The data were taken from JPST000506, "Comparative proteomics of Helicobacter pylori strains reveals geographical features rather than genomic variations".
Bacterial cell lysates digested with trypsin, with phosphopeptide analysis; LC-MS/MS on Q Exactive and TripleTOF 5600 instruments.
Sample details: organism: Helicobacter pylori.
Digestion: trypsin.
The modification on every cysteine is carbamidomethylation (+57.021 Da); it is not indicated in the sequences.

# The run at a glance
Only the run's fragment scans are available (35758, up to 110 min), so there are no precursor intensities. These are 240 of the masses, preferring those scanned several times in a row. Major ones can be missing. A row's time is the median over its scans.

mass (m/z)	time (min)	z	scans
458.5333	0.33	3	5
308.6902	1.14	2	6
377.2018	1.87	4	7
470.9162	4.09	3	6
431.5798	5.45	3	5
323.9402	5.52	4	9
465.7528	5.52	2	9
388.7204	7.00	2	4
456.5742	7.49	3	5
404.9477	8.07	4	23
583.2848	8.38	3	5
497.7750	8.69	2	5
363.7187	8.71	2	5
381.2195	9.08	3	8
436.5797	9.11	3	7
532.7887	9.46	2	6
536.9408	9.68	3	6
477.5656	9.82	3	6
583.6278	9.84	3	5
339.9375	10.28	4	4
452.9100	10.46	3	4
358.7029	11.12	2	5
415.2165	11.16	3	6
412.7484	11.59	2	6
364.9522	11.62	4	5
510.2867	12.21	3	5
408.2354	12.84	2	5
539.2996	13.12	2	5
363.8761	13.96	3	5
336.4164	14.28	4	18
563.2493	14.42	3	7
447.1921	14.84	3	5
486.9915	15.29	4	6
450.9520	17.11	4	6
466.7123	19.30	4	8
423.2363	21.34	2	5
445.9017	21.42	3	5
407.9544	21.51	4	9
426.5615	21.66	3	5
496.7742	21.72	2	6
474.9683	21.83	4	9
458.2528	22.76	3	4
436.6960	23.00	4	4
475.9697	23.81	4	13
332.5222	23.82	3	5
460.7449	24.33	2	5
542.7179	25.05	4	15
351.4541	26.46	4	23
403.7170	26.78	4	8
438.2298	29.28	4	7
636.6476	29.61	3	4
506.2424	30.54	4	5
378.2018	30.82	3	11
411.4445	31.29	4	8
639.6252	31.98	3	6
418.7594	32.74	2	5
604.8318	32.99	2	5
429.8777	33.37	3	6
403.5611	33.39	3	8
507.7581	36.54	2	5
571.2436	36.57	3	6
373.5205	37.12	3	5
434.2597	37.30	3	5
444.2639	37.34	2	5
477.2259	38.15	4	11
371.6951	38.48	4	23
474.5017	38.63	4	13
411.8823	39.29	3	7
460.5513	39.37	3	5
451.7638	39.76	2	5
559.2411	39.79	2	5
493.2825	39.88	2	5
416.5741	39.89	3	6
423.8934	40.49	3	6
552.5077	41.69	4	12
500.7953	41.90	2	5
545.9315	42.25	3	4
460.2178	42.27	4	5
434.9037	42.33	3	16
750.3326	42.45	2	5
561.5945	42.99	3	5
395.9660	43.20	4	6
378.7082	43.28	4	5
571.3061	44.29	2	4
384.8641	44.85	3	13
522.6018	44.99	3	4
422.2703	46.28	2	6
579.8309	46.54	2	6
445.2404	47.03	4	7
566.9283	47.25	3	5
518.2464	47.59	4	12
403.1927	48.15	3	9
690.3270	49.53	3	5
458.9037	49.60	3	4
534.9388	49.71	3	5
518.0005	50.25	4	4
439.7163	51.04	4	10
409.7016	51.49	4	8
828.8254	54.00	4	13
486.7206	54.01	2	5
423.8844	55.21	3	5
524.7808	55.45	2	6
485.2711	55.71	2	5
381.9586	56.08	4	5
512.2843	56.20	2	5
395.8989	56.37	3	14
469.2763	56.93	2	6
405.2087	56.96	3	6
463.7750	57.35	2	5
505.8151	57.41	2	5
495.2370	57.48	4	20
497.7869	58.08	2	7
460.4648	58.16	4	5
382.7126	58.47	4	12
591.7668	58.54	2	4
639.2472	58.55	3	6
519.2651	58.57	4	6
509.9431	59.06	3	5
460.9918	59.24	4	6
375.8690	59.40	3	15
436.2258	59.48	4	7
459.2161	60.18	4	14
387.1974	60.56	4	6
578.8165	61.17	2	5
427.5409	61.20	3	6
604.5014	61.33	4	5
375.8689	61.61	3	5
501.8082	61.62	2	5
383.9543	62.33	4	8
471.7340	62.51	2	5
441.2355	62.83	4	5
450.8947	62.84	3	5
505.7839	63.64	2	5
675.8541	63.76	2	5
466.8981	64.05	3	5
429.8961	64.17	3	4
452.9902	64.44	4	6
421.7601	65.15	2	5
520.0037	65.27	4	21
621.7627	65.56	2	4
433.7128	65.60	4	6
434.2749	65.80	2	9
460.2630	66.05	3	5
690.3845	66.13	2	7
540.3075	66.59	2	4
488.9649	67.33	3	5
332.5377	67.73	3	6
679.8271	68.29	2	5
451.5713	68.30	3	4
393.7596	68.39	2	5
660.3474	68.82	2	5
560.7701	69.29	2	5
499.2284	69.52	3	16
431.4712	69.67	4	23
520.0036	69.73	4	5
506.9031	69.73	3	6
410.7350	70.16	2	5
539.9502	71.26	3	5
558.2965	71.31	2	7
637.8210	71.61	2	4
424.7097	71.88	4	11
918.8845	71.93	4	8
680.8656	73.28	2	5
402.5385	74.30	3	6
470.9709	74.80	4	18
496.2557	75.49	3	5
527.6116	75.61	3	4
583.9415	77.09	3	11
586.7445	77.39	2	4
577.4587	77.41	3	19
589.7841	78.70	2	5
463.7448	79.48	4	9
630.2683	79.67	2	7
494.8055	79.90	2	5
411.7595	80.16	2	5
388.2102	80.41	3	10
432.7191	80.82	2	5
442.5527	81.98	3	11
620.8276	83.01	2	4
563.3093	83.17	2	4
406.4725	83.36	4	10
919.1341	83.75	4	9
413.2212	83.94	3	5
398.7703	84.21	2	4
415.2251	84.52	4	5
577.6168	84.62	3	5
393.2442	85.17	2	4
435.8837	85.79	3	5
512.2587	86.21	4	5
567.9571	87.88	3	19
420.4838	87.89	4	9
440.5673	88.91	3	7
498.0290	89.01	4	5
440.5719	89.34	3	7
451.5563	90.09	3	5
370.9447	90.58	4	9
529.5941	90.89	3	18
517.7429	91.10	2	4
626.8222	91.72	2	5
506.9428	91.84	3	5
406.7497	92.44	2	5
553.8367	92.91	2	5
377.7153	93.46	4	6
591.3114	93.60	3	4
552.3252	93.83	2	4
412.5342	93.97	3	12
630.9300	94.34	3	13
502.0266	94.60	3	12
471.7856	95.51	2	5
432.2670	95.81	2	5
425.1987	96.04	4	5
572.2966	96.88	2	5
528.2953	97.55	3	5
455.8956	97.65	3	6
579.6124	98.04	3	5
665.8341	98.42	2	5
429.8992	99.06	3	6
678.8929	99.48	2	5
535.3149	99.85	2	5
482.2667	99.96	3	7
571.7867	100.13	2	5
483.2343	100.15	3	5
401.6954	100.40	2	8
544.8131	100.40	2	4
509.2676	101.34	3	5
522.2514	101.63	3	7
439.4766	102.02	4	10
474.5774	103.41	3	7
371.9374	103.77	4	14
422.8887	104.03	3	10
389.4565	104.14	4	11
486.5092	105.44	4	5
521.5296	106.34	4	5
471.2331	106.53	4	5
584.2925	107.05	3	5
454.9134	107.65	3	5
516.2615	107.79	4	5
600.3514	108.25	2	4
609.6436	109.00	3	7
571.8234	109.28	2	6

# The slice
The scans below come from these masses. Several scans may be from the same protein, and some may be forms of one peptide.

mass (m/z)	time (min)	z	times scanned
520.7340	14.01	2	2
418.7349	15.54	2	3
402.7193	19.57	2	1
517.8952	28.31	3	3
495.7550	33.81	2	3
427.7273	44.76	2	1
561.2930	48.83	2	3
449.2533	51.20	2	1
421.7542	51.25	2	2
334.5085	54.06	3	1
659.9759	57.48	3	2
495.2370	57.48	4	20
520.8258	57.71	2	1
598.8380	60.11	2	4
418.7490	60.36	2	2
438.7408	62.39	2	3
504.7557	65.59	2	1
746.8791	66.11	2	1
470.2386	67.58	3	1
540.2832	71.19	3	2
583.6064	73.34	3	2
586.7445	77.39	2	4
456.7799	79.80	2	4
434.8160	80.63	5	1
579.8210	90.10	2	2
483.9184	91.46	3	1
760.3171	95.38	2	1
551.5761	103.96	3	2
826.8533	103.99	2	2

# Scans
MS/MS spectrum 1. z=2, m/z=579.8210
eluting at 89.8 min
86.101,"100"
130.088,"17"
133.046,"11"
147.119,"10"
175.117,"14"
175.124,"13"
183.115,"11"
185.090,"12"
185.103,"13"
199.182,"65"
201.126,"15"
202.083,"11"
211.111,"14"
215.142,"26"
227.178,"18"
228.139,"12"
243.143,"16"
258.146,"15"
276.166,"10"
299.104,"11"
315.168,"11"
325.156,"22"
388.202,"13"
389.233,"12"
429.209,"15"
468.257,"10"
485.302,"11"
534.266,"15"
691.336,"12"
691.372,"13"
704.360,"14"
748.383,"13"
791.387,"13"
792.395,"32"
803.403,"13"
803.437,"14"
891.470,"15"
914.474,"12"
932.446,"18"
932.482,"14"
Peak annotations:
| m/z | ion |
|---|---|
| 130.09 | y1-NH3 |
| 199.18 | a2 |
| 227.18 | b2 |
| 258.15 | y2-H2O |
| 315.17 | SNL internal |
| 704.36 | y6 |
| 803.44 | y7 |
| 914.47 | y8-H2O |
| 932.48 | y8 |
Peptide call: LLEVNSNLEK [fairly high]

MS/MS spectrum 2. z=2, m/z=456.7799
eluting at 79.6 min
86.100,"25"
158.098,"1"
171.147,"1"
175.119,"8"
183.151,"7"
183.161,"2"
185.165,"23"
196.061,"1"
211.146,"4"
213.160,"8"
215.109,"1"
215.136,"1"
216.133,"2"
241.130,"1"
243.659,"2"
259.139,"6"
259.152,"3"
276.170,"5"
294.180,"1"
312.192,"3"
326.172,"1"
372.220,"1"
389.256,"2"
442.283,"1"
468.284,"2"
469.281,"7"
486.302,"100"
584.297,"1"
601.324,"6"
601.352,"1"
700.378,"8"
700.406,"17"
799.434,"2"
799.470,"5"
Peak annotations:
| m/z | ion |
|---|---|
| 175.12 | y1 |
| 183.15 | PI-CO internal |
| 185.17 | a2 |
| 211.15 | PI internal |
| 213.16 | b2 |
| 243.66 | y4^2 |
| 259.14 | y2-NH3 |
| 276.17 | y2 |
| 294.18 | PIT-H2O internal |
| 312.19 | PIT internal |
| 326.17 | DPI internal |
| 372.22 | y3-NH3 |
| 389.26 | y3 |
| 468.28 | y4-H2O |
| 469.28 | y4-NH3 |
| 486.30 | y4 |
| 584.30 | y5-NH3 |
| 601.32 | y5 |
| 700.41 | y6 |
| 799.47 | y7 |
Peptide call: IVVDPITR [high]

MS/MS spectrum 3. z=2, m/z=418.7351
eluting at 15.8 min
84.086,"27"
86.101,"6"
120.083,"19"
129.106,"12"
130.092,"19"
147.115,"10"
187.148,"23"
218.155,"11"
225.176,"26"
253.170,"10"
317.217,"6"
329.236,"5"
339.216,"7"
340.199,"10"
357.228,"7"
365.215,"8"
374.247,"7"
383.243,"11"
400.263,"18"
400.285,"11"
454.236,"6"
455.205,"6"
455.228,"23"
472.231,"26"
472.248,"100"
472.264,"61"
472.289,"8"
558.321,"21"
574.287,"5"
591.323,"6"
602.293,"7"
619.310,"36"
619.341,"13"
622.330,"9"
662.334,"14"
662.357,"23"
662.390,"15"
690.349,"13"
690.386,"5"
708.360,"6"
Peak annotations:
| m/z | ion |
|---|---|
| 120.08 | imm(F) |
| 147.12 | y1 |
| 253.17 | b2-NH3 |
| 329.24 | a3 |
| 339.22 | b3-H2O |
| 340.20 | b3-NH3 |
| 357.23 | b3 |
| 365.22 | y3 |
| 454.24 | b4-H2O |
| 455.23 | b4-NH3 |
| 472.25 | b4 |
| 591.32 | a5 |
| 602.29 | b5-NH3 |
| 619.31 | b5 |
| 662.36 | y6-H2O |
| 690.35 | b6 |
Peptide call: RLSDFAK [medium]

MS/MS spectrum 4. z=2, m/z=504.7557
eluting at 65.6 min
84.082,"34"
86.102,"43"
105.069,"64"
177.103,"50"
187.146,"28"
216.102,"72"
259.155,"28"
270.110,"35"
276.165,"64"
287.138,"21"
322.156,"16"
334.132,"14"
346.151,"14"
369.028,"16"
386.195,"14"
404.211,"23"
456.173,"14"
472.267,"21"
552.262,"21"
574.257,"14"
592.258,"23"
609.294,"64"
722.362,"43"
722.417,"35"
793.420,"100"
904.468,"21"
Peak annotations:
| m/z | ion |
|---|---|
| 216.10 | b2 |
| 270.11 | b3-NH3 |
| 276.17 | y2 |
| 287.14 | b3 |
| 609.29 | y5 |
| 793.42 | y7 |
| 904.47 | y8-NH3 |
Peptide call: SQALGFETR [high]

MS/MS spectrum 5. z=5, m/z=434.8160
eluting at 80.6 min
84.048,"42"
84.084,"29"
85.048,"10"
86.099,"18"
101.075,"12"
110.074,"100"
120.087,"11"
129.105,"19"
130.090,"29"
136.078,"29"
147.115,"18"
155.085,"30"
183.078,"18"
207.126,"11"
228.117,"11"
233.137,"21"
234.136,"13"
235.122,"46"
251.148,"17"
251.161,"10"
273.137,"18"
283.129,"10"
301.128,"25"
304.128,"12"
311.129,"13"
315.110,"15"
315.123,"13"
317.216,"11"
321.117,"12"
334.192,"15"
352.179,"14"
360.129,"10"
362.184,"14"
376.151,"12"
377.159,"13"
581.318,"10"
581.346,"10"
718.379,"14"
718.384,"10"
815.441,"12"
Peak annotations:
| m/z | ion |
|---|---|
| 86.10 | imm(L/I) |
| 136.08 | imm(Y) |
| 147.12 | y1 |
| 183.08 | b2-H2O |
| 311.13 | b3-H2O |
| 317.22 | y3 |
| 718.38 | y6 |
| 815.44 | y7 |
Peptide call: EAQLHPYDGQTNPHYTGLK isolated at M+1 [low]

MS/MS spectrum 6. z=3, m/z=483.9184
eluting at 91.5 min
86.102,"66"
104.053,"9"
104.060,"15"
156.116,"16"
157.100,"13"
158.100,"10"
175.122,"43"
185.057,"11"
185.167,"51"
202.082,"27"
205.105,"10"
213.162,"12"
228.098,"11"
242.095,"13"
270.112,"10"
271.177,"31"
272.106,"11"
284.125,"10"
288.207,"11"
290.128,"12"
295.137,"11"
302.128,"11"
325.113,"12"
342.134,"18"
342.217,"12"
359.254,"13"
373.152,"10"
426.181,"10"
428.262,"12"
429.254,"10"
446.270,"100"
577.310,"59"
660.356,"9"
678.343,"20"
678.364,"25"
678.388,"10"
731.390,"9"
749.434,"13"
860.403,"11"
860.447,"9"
Peak annotations:
| m/z | ion |
|---|---|
| 104.05 | imm(M) |
| 175.12 | y1 |
| 185.17 | a2 |
| 202.08 | NS internal |
| 213.16 | b2 |
| 271.18 | y2-NH3 |
| 288.21 | y2 |
| 342.22 | y3-NH3 |
| 428.26 | y4-H2O |
| 429.25 | y4-NH3 |
| 446.27 | y4 |
| 577.31 | y5 |
| 660.36 | y6-H2O |
| 678.36 | y6 |
| 731.39 | y7-H2O |
| 860.45 | y8-H2O |
Peptide call: LVNSGTEATMSAIR [fairly high]

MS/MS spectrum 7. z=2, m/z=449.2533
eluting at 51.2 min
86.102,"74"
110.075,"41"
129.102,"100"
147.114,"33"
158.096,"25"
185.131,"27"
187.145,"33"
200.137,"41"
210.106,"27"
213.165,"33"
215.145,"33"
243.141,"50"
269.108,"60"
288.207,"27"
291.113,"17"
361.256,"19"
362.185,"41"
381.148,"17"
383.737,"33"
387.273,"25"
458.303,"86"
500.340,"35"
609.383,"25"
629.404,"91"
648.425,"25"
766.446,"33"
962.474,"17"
Peak annotations:
| m/z | ion |
|---|---|
| 158.10 | y1-NH3 |
| 269.11 | b2 |
| 288.21 | y2 |
| 383.74 | y6^2 |
| 387.27 | y3 |
| 629.40 | y5 |
| 766.45 | y6 |
Peptide call: MHELVLR [fairly high]

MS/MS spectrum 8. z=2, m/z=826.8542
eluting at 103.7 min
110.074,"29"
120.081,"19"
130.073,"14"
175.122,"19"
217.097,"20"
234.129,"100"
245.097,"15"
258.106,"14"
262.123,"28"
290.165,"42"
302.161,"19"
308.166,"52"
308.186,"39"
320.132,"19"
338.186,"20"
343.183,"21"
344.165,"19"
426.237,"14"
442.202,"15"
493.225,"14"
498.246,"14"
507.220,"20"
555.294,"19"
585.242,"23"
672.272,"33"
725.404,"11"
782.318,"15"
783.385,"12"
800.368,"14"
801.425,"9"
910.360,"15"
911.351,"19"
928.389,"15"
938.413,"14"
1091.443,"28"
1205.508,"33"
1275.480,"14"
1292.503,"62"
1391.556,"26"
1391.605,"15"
Peak annotations:
| m/z | ion |
|---|---|
| 120.08 | imm(F) |
| 175.12 | y1 |
| 245.10 | b2-NH3 |
| 262.12 | b2 |
| 338.19 | y2 |
| 343.18 | b3-H2O |
| 344.17 | b3-NH3 |
| 507.22 | YQQS internal |
| 585.24 | y4 |
| 672.27 | y5 |
| 782.32 | y6-H2O |
| 911.35 | y7-NH3 |
| 928.39 | y7 |
| 1091.44 | y8 |
| 1205.51 | y9 |
| 1391.61 | y11 |
Peptide call: NFVSNYQQSSCYR [high]

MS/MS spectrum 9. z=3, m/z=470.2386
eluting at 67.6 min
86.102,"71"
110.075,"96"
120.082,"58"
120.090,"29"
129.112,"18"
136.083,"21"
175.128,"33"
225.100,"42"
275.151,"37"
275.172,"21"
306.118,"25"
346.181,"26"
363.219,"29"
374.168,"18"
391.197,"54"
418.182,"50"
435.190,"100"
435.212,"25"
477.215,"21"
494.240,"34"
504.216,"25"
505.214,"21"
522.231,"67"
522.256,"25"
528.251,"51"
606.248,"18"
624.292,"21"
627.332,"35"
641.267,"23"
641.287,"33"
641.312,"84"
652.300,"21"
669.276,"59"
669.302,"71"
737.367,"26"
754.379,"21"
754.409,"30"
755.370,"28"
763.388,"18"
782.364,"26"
Peak annotations:
| m/z | ion |
|---|---|
| 120.08 | imm(F) |
| 129.11 | a1 |
| 374.17 | y3-NH3 |
| 391.20 | y3 |
| 435.19 | b3 |
| 494.24 | a4 |
| 504.22 | b4-H2O |
| 505.21 | b4-NH3 |
| 522.23 | b4 |
| 528.25 | y4 |
| 627.33 | y5 |
| 669.30 | b5 |
Peptide call: RYDSFIVHSER [high]

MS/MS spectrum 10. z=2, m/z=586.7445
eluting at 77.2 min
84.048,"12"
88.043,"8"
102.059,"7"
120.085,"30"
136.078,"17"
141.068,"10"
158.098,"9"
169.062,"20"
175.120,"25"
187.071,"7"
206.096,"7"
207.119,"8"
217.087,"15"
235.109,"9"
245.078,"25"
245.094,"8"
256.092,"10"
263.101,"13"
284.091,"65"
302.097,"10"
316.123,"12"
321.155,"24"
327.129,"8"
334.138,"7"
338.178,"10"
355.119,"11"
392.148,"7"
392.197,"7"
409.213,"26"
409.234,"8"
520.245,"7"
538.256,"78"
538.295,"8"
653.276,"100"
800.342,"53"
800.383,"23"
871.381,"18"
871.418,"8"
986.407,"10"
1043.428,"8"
Peak annotations:
| m/z | ion |
|---|---|
| 136.08 | imm(Y) |
| 169.06 | b2-H2O |
| 175.12 | y1 |
| 187.07 | b2 |
| 263.10 | FD internal |
| 284.09 | b3-H2O |
| 302.10 | b3 |
| 321.16 | y2-NH3 |
| 338.18 | y2 |
| 355.12 | b4-H2O |
| 392.20 | y3-NH3 |
| 409.21 | y3 |
| 520.25 | y4-H2O |
| 538.26 | y4 |
| 653.28 | y5 |
| 800.34 | y6 |
| 871.38 | y7 |
| 986.41 | y8 |
| 1043.43 | y9 |
Peptide call: EGDAFDEAYR [high]

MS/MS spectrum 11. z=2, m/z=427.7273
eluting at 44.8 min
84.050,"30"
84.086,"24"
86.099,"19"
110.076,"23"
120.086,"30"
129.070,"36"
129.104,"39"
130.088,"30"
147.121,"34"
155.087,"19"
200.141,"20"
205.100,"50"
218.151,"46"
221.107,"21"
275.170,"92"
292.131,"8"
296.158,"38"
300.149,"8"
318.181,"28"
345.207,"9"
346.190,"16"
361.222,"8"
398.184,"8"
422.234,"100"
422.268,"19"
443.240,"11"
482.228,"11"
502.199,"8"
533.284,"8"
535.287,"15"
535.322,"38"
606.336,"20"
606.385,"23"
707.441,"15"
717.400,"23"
Peak annotations:
| m/z | ion |
|---|---|
| 86.10 | imm(L/I) |
| 129.10 | y1-H2O |
| 130.09 | y1-NH3 |
| 200.14 | y2-H2O |
| 218.15 | y2 |
| 275.17 | y3 |
| 292.13 | a3 |
| 318.18 | IFG internal |
| 345.21 | y7-H2O^2 |
| 422.23 | y4 |
| 535.32 | y5 |
Peptide call: M[Oxidation]TAIFGAK [high]

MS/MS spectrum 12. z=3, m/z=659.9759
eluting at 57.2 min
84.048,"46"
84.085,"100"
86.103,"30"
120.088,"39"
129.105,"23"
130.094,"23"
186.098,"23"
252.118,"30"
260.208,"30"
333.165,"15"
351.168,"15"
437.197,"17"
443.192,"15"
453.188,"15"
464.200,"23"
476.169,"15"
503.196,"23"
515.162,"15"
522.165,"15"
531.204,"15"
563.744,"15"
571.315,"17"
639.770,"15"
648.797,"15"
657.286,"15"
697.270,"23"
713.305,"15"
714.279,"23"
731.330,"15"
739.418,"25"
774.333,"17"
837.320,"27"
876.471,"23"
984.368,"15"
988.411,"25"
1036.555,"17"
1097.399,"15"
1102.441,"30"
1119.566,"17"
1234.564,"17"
Peak annotations:
| m/z | ion |
|---|---|
| 639.77 | b11-H2O^2 |
| 713.31 | b6-H2O |
| 714.28 | b6-NH3 |
| 739.42 | y6 |
| 876.47 | y7 |
| 988.41 | b8 |
| 1102.44 | b9 |
| 1119.57 | y9 |
Peptide call: KAEQNCQENHGQFFIK [fairly high]

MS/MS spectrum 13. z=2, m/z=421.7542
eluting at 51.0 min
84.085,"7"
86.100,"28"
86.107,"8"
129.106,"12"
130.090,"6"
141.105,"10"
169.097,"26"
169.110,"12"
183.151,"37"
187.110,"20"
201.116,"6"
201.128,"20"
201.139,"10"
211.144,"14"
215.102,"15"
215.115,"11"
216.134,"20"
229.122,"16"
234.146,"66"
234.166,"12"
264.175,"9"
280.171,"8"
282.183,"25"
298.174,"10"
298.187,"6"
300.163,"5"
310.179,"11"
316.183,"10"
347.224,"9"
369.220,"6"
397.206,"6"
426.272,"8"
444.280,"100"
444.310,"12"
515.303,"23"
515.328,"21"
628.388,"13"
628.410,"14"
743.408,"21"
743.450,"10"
Peak annotations:
| m/z | ion |
|---|---|
| 169.10 | AP internal |
| 183.15 | PI-CO internal |
| 187.11 | a2 |
| 211.14 | PI internal |
| 215.10 | b2 |
| 216.13 | y2-H2O |
| 234.15 | y2 |
| 282.18 | IAP internal |
| 310.18 | b3-H2O |
| 347.22 | y3 |
| 426.27 | y4-H2O |
| 444.28 | y4 |
| 515.33 | y5 |
| 628.41 | y6 |
Peptide call: VDIAPISK [high]

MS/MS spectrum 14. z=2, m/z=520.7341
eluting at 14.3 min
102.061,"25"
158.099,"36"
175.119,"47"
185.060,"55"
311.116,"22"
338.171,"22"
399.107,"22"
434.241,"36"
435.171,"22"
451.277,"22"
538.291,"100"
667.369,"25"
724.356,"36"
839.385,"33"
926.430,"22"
Peak annotations:
| m/z | ion |
|---|---|
| 175.12 | y1 |
| 434.24 | y3-NH3 |
| 538.29 | y4 |
| 724.36 | y6 |
| 839.39 | y7 |
| 926.43 | y8 |
Peptide call: NSDGESLYR [high]

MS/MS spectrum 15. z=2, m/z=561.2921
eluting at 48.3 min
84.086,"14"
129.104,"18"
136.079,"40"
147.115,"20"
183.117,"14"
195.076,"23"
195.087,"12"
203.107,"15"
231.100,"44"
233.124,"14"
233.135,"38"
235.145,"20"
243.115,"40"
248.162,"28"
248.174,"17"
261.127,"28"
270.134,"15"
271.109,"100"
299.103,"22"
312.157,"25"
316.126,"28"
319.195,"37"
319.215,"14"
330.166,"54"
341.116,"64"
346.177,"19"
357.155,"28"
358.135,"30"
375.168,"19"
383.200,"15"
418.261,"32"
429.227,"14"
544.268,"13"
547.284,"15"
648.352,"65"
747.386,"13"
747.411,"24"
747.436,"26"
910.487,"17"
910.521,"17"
Peak annotations:
| m/z | ion |
|---|---|
| 129.10 | y1-H2O |
| 147.12 | y1 |
| 195.08 | b2-NH3 |
| 248.16 | y2 |
| 312.16 | VTE-H2O internal |
| 319.20 | y3 |
| 330.17 | VTE internal |
| 357.16 | b3-H2O |
| 358.14 | b3-NH3 |
| 375.17 | b3 |
| 418.26 | y4 |
| 648.35 | y6 |
| 747.44 | y7 |
| 910.49 | y8 |
Peptide call: NPYVTEVATK [high]

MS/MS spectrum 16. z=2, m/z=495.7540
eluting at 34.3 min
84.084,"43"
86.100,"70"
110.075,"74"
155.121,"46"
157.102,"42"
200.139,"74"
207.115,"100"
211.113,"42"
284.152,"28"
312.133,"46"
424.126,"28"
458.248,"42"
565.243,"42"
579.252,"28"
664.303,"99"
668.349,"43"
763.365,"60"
Peak annotations:
| m/z | ion |
|---|---|
| 200.14 | a2 |
| 565.24 | y4 |
| 664.30 | y5 |
| 763.37 | y6 |
Peptide call: NLVVTECR [fairly high]

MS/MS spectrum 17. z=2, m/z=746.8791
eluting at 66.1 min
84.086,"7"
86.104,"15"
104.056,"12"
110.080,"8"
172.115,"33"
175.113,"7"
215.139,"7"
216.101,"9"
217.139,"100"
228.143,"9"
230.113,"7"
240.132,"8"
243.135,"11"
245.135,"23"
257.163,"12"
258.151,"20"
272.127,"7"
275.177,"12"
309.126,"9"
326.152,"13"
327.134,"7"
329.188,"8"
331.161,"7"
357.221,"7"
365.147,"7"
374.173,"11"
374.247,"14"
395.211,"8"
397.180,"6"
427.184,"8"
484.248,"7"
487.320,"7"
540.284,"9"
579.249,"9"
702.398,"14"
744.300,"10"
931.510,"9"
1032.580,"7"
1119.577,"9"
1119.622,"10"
Peak annotations:
| m/z | ion |
|---|---|
| 104.06 | imm(M) |
| 217.14 | a2 |
| 245.14 | b2 |
| 257.16 | y2-H2O |
| 258.15 | y2-NH3 |
| 275.18 | y2 |
| 329.19 | NTL internal |
| 357.22 | y3-NH3 |
| 374.17 | b3 |
| 374.25 | y3 |
| 487.32 | y4 |
| 931.51 | y8 |
| 1032.58 | y9 |
| 1119.62 | y10 |
Peptide call: MLESTTQNTLVQK [high]

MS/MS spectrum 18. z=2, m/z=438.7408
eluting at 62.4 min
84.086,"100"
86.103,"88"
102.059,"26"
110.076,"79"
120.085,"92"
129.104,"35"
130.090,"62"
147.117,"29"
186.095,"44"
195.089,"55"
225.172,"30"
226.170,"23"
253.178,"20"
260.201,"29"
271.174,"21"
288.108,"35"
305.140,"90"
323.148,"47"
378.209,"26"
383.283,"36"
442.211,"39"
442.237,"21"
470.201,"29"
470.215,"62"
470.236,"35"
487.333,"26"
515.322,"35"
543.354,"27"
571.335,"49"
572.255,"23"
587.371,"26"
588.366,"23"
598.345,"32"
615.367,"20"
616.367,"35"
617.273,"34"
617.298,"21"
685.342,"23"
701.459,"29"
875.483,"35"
Peak annotations: none made
Peptide call: no confident match

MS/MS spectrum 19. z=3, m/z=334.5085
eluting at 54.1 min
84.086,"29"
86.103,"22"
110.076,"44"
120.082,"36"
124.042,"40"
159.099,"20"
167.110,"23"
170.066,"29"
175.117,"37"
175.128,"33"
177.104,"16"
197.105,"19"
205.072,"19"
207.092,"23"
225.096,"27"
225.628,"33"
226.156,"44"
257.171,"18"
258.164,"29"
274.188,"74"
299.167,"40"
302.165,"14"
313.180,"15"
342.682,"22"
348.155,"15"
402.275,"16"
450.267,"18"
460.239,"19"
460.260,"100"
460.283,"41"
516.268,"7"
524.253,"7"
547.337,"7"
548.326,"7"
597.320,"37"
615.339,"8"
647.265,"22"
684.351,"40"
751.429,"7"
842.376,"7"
Peak annotations:
| m/z | ion |
|---|---|
| 175.12 | y1 |
| 274.19 | y2 |
| 299.17 | y4^2 |
| 342.68 | y5^2 |
| 348.16 | M[Oxidation]LS internal |
| 460.26 | y3 |
| 524.25 | LSHW internal |
| 597.32 | y4 |
| 684.35 | y5 |
Peptide call: GM[Oxidation]LSHWVR [high]

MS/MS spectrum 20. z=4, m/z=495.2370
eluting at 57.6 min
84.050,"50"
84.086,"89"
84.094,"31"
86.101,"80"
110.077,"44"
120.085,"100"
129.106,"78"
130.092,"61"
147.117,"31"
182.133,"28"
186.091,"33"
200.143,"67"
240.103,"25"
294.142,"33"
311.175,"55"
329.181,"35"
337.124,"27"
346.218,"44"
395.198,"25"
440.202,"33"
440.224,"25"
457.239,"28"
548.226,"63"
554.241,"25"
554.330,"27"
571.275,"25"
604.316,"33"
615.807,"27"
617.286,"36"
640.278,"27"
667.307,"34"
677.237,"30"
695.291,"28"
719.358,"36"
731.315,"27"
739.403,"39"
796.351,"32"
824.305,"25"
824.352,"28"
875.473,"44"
Peak annotations:
| m/z | ion |
|---|---|
| 200.14 | b2 |
| 311.18 | b3-H2O |
| 329.18 | b3 |
| 457.24 | b4 |
| 554.33 | y4 |
| 571.28 | b5 |
| 615.81 | y10-NH3^2 |
| 617.29 | y15^3 |
| 731.32 | b6 |
| 739.40 | y6 |
Peptide call: KAEQNCQENHGQFFIK [high]

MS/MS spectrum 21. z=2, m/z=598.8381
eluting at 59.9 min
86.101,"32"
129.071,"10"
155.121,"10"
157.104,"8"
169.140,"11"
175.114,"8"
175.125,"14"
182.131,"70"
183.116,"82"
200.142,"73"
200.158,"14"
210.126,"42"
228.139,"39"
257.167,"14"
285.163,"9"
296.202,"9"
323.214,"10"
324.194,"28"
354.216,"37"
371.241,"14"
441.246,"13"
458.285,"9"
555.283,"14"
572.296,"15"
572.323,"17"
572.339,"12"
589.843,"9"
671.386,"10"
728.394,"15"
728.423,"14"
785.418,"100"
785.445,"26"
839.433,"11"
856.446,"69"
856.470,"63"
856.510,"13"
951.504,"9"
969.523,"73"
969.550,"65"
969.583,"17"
Peak annotations:
| m/z | ion |
|---|---|
| 200.14 | a2 |
| 210.13 | b2-H2O |
| 323.21 | b3-H2O |
| 324.19 | b3-NH3 |
| 354.22 | y3-NH3 |
| 371.24 | y3 |
| 441.25 | y4-NH3 |
| 555.28 | y5-NH3 |
| 572.32 | y5 |
| 589.84 | parent-H2O^2 |
| 671.39 | y6 |
| 728.39 | y7 |
| 785.42 | y8 |
| 839.43 | y9-NH3 |
| 856.47 | y9 |
| 969.55 | y10 |
Peptide call: QVIAGGVNSPVR [high]

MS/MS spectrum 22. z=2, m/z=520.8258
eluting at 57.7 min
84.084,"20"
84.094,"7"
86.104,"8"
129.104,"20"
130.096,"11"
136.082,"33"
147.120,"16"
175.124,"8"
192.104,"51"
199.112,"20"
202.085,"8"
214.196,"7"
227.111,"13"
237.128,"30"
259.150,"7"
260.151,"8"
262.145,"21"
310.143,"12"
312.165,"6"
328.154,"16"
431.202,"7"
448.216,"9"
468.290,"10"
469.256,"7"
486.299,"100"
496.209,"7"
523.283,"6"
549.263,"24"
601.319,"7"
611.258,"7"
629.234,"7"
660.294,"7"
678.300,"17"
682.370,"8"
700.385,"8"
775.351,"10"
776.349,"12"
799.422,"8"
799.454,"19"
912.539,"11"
Relative to scan 2, the neutral mass is about 128.09 Da heavier. The peaks in common include that scan's y4, y5 and y7.
Peak annotations:
| m/z | ion |
|---|---|
| 468.29 | y4-H2O |
| 486.30 | y4 |
| 601.32 | y5 |
| 682.37 | y6-H2O |
| 700.39 | y6 |
| 799.45 | y7 |
| 912.54 | y8 |
Peptide call: KIVVDPITR [high]

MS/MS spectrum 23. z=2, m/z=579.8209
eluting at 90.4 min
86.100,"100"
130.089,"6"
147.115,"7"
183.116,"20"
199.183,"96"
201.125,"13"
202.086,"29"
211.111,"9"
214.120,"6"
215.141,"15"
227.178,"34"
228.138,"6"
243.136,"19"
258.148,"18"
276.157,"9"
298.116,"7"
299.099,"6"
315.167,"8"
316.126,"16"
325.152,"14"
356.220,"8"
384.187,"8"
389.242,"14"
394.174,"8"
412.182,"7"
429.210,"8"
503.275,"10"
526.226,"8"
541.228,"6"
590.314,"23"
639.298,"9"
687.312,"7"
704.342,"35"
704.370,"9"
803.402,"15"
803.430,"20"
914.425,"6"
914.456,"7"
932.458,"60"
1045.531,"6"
The same precursor as scan 1. Recurring here: that scan's b2, y6 and y7.
Peak annotations:
| m/z | ion |
|---|---|
| 130.09 | y1-NH3 |
| 147.12 | y1 |
| 199.18 | a2 |
| 214.12 | VN internal |
| 215.14 | LE-CO internal |
| 227.18 | b2 |
| 228.14 | NL internal |
| 243.14 | LE internal |
| 258.15 | y2-H2O |
| 276.16 | y2 |
| 298.12 | NSN-H2O internal |
| 315.17 | SNL internal |
| 316.13 | NSN internal |
| 356.22 | b3 |
| 389.24 | y3 |
| 429.21 | NSNL internal |
| 503.28 | y4 |
| 590.31 | y5 |
| 704.37 | y6 |
| 803.43 | y7 |
| 914.46 | y8-H2O |
| 932.46 | y8 |
Peptide call: LLEVNSNLEK [high]

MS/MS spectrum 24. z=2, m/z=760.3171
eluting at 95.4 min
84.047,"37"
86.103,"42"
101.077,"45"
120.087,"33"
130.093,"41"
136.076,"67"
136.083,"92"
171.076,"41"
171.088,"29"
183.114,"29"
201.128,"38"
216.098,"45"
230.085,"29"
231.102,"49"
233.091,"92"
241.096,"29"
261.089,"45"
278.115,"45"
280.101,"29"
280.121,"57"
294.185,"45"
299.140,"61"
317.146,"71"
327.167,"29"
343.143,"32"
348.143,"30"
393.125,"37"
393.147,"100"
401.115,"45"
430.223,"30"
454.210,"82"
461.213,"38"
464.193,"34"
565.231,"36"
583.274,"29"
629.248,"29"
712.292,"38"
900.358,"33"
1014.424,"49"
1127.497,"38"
Peak annotations:
| m/z | ion |
|---|---|
| 136.08 | imm(Y) |
| 261.09 | b2-NH3 |
| 278.12 | b2 |
| 294.19 | y2 |
| 393.15 | b3 |
| 454.21 | y3 |
| 712.29 | y5 |
| 1014.42 | y8 |
| 1127.50 | y9 |
Peptide call: YNDLNSTEECFK [high]

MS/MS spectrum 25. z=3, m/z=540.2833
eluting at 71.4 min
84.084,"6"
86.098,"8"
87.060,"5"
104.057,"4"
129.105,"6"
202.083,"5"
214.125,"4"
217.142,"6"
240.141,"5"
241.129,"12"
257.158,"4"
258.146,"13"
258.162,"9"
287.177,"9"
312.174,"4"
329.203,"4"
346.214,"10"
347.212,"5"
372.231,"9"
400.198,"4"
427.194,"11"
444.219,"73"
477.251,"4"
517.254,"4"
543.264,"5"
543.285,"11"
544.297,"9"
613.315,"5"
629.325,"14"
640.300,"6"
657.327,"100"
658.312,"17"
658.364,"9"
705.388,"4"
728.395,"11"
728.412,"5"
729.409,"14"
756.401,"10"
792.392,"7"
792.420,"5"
Peak annotations:
| m/z | ion |
|---|---|
| 86.10 | imm(L/I) |
| 202.08 | SGG internal |
| 241.13 | b2-NH3 |
| 258.15 | y2-NH3 |
| 346.21 | y3 |
| 427.19 | b4-NH3 |
| 444.22 | b4 |
| 477.25 | y4 |
| 543.29 | b5 |
| 640.30 | b6-NH3 |
| 657.33 | b6 |
| 756.40 | b7 |
Peptide call: TRADVNVASGGLMAQK isolated at M+1 [fairly high]

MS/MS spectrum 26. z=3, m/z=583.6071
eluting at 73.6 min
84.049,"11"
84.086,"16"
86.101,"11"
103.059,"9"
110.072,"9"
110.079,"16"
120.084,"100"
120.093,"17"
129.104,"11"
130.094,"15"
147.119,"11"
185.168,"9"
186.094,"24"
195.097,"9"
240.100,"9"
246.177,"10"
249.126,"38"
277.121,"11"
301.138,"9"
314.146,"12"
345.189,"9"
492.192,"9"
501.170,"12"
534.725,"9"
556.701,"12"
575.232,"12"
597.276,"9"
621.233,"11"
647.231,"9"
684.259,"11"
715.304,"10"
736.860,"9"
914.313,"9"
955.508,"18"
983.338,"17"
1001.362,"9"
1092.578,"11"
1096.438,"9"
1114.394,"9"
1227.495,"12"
Peak annotations:
| m/z | ion |
|---|---|
| 110.07 | imm(H) |
| 120.08 | imm(F) |
| 246.18 | y2 |
| 249.13 | a2 |
| 277.12 | b2 |
| 736.86 | y13^2 |
| 955.51 | y9 |
| 1092.58 | y10 |
Peptide call: FEGCYHGHSDSLLVK [fairly high]

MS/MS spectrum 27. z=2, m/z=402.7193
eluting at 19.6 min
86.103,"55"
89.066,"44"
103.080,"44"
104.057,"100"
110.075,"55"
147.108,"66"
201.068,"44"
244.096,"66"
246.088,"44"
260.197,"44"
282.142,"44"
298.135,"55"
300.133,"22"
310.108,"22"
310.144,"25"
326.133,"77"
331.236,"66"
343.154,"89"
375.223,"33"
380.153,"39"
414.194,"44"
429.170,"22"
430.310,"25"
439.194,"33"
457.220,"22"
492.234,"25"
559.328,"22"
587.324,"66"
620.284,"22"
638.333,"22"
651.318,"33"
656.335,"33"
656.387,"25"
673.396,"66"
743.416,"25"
Peak annotations:
| m/z | ion |
|---|---|
| 246.09 | b2 |
| 260.20 | y2 |
| 331.24 | y3 |
| 430.31 | y4 |
| 673.40 | y6 |
Peptide call: MNEVALK [high]

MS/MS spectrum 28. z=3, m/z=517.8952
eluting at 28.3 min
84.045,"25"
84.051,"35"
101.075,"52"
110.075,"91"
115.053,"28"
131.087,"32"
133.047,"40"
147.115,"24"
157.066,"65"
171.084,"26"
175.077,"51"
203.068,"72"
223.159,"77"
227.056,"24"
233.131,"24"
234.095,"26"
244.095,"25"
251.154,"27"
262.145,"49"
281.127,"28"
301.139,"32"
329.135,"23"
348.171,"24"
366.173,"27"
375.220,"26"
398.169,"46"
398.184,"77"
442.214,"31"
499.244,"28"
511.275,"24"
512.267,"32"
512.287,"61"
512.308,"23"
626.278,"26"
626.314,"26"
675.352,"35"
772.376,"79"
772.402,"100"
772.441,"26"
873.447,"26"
Peak annotations:
| m/z | ion |
|---|---|
| 84.05 | imm(Q-NH3) |
| 110.08 | imm(H) |
| 147.12 | y1 |
| 203.07 | b2 |
| 262.15 | y2 |
| 375.22 | y3 |
| 398.18 | PYH internal |
| 511.28 | PYHI internal |
| 512.29 | y4 |
| 675.35 | y5 |
| 772.40 | y6 |
| 873.45 | y7 |
Peptide call: SDQSTCTPYHIDK [high]

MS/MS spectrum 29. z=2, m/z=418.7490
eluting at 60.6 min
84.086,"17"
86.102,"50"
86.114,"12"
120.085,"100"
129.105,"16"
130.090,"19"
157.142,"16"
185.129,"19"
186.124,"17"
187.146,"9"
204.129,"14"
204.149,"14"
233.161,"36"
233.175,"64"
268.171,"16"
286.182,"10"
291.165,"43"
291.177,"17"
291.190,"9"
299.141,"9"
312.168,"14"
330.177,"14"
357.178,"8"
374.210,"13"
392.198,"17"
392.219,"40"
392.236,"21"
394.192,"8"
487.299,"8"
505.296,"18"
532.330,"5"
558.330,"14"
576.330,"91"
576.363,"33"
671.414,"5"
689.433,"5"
Peak annotations:
| m/z | ion |
|---|---|
| 186.12 | y2-H2O |
| 233.16 | a2 |
| 291.17 | y3 |
| 374.21 | y4-H2O |
| 392.22 | y4 |
| 505.30 | y5 |
| 558.33 | y6-H2O |
| 576.33 | y6 |
| 671.41 | y7-H2O |
| 689.43 | y7 |
Peptide call: FIAITSGK [high]

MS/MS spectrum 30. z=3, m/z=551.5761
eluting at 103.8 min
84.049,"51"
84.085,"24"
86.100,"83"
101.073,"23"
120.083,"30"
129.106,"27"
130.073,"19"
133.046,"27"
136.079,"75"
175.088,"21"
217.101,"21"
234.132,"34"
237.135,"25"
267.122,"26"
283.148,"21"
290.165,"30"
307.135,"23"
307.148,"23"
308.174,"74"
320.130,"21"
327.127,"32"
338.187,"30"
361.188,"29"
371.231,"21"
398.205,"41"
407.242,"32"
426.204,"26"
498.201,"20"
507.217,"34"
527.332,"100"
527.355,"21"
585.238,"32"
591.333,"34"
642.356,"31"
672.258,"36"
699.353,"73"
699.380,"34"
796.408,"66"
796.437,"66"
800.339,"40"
Peak annotations:
| m/z | ion |
|---|---|
| 120.08 | imm(F) |
| 338.19 | y2 |
| 361.19 | b3 |
| 585.24 | y4 |
| 800.34 | y6 |
Peptide call: NFVSNYQQSSCYR [fairly high]

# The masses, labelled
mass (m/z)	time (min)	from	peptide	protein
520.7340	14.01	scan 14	NSDGESLYR	dapD
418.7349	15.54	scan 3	RLSDFAK (uncertain)	Nickel-dependent hydrogenase large subunit (A0A7K1P1Y1), if the peptide is right
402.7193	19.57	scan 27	MNEVALK	dapD
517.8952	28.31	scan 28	SDQSTCTPYHIDK	a variant or close relative of Nickel-dependent hydrogenase large subunit (A0A7K1P1Y1)
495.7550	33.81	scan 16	NLVVTECR	rpsU
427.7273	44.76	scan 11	M[Oxidation]TAIFGAK	Nickel-dependent hydrogenase large subunit (A0A7K1P1Y1)
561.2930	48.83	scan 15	NPYVTEVATK	Nickel-dependent hydrogenase large subunit (A0A7K1P1Y1)
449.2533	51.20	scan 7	MHELVLR	Periplasmic protein (A0AB36KCC8)
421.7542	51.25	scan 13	VDIAPISK	dapD
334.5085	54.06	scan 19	GM[Oxidation]LSHWVR	Nickel-dependent hydrogenase large subunit (A0A7K1P1Y1)
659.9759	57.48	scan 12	KAEQNCQENHGQFFIK	a variant or close relative of DUF874 family protein (A0AB36S120)
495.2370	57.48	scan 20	KAEQNCQENHGQFFIK	a variant or close relative of DUF874 family protein (A0AB36S120)
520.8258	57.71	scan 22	KIVVDPITR	Nickel-dependent hydrogenase large subunit (A0A7K1P1Y1)
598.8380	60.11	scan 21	QVIAGGVNSPVR	hemL
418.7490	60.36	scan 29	FIAITSGK	ylxH
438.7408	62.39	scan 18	unassigned	-
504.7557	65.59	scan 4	SQALGFETR	Periplasmic protein (A0AB36KCC8)
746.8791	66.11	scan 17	MLESTTQNTLVQK	Methyltransferase (A0AAX0RIU9)
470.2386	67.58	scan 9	RYDSFIVHSER	Periplasmic protein (A0AB36KCC8)
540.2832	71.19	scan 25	TRADVNVASGGLMAQK isolated at M+1	Heme transporter BhuA (A0AAD1DAA1)
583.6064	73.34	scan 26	FEGCYHGHSDSLLVK	hemL
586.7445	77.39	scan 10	EGDAFDEAYR	rpsU
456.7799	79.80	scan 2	IVVDPITR	Nickel-dependent hydrogenase large subunit (A0A7K1P1Y1)
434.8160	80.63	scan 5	EAQLHPYDGQTNPHYTGLK isolated at M+1 (uncertain)	Nickel-dependent hydrogenase large subunit (A0A7K1P1Y1), if the peptide is right
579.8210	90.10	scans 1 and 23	LLEVNSNLEK	a variant or close relative of dapD
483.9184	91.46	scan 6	LVNSGTEATMSAIR	hemL
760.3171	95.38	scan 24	YNDLNSTEECFK	hemL
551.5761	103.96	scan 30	NFVSNYQQSSCYR	a variant or close relative of dapD
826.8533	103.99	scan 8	NFVSNYQQSSCYR	a variant or close relative of dapD

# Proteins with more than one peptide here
- Scans 1, 8, 13, 14, 23, 27 and 30: 5 peptides of 2,3,4,5-tetrahydropyridine-2,6-dicarboxylate N-succinyltransferase (dapD, O25343) or of its close relatives.
- Scans 2, 11, 15, 19, 22 and 28: 6 peptides of Nickel-dependent hydrogenase large subunit (F7218_07490, A0A7K1P1Y1) or of its close relatives. Scans 3 and 5 may belong here too.
- Scans 4, 7 and 9: 3 peptides of Periplasmic protein (B0X41_07420, A0AB36KCC8). These scans cover residues 20-35 and 168-178 of its 183 residues.
- Scans 6, 21, 24 and 26: 4 peptides of Glutamate-1-semialdehyde 2,1-aminomutase (hemL, Q9ZMD0). These scans cover residues 15-26, 113-126, 140-154 and 183-194 of its 430 residues.
- Scans 10 and 16: 2 peptides of Small ribosomal subunit protein bS21 (rpsU, P56028). These scans cover residues 8-17 and 26-33 of its 70 residues.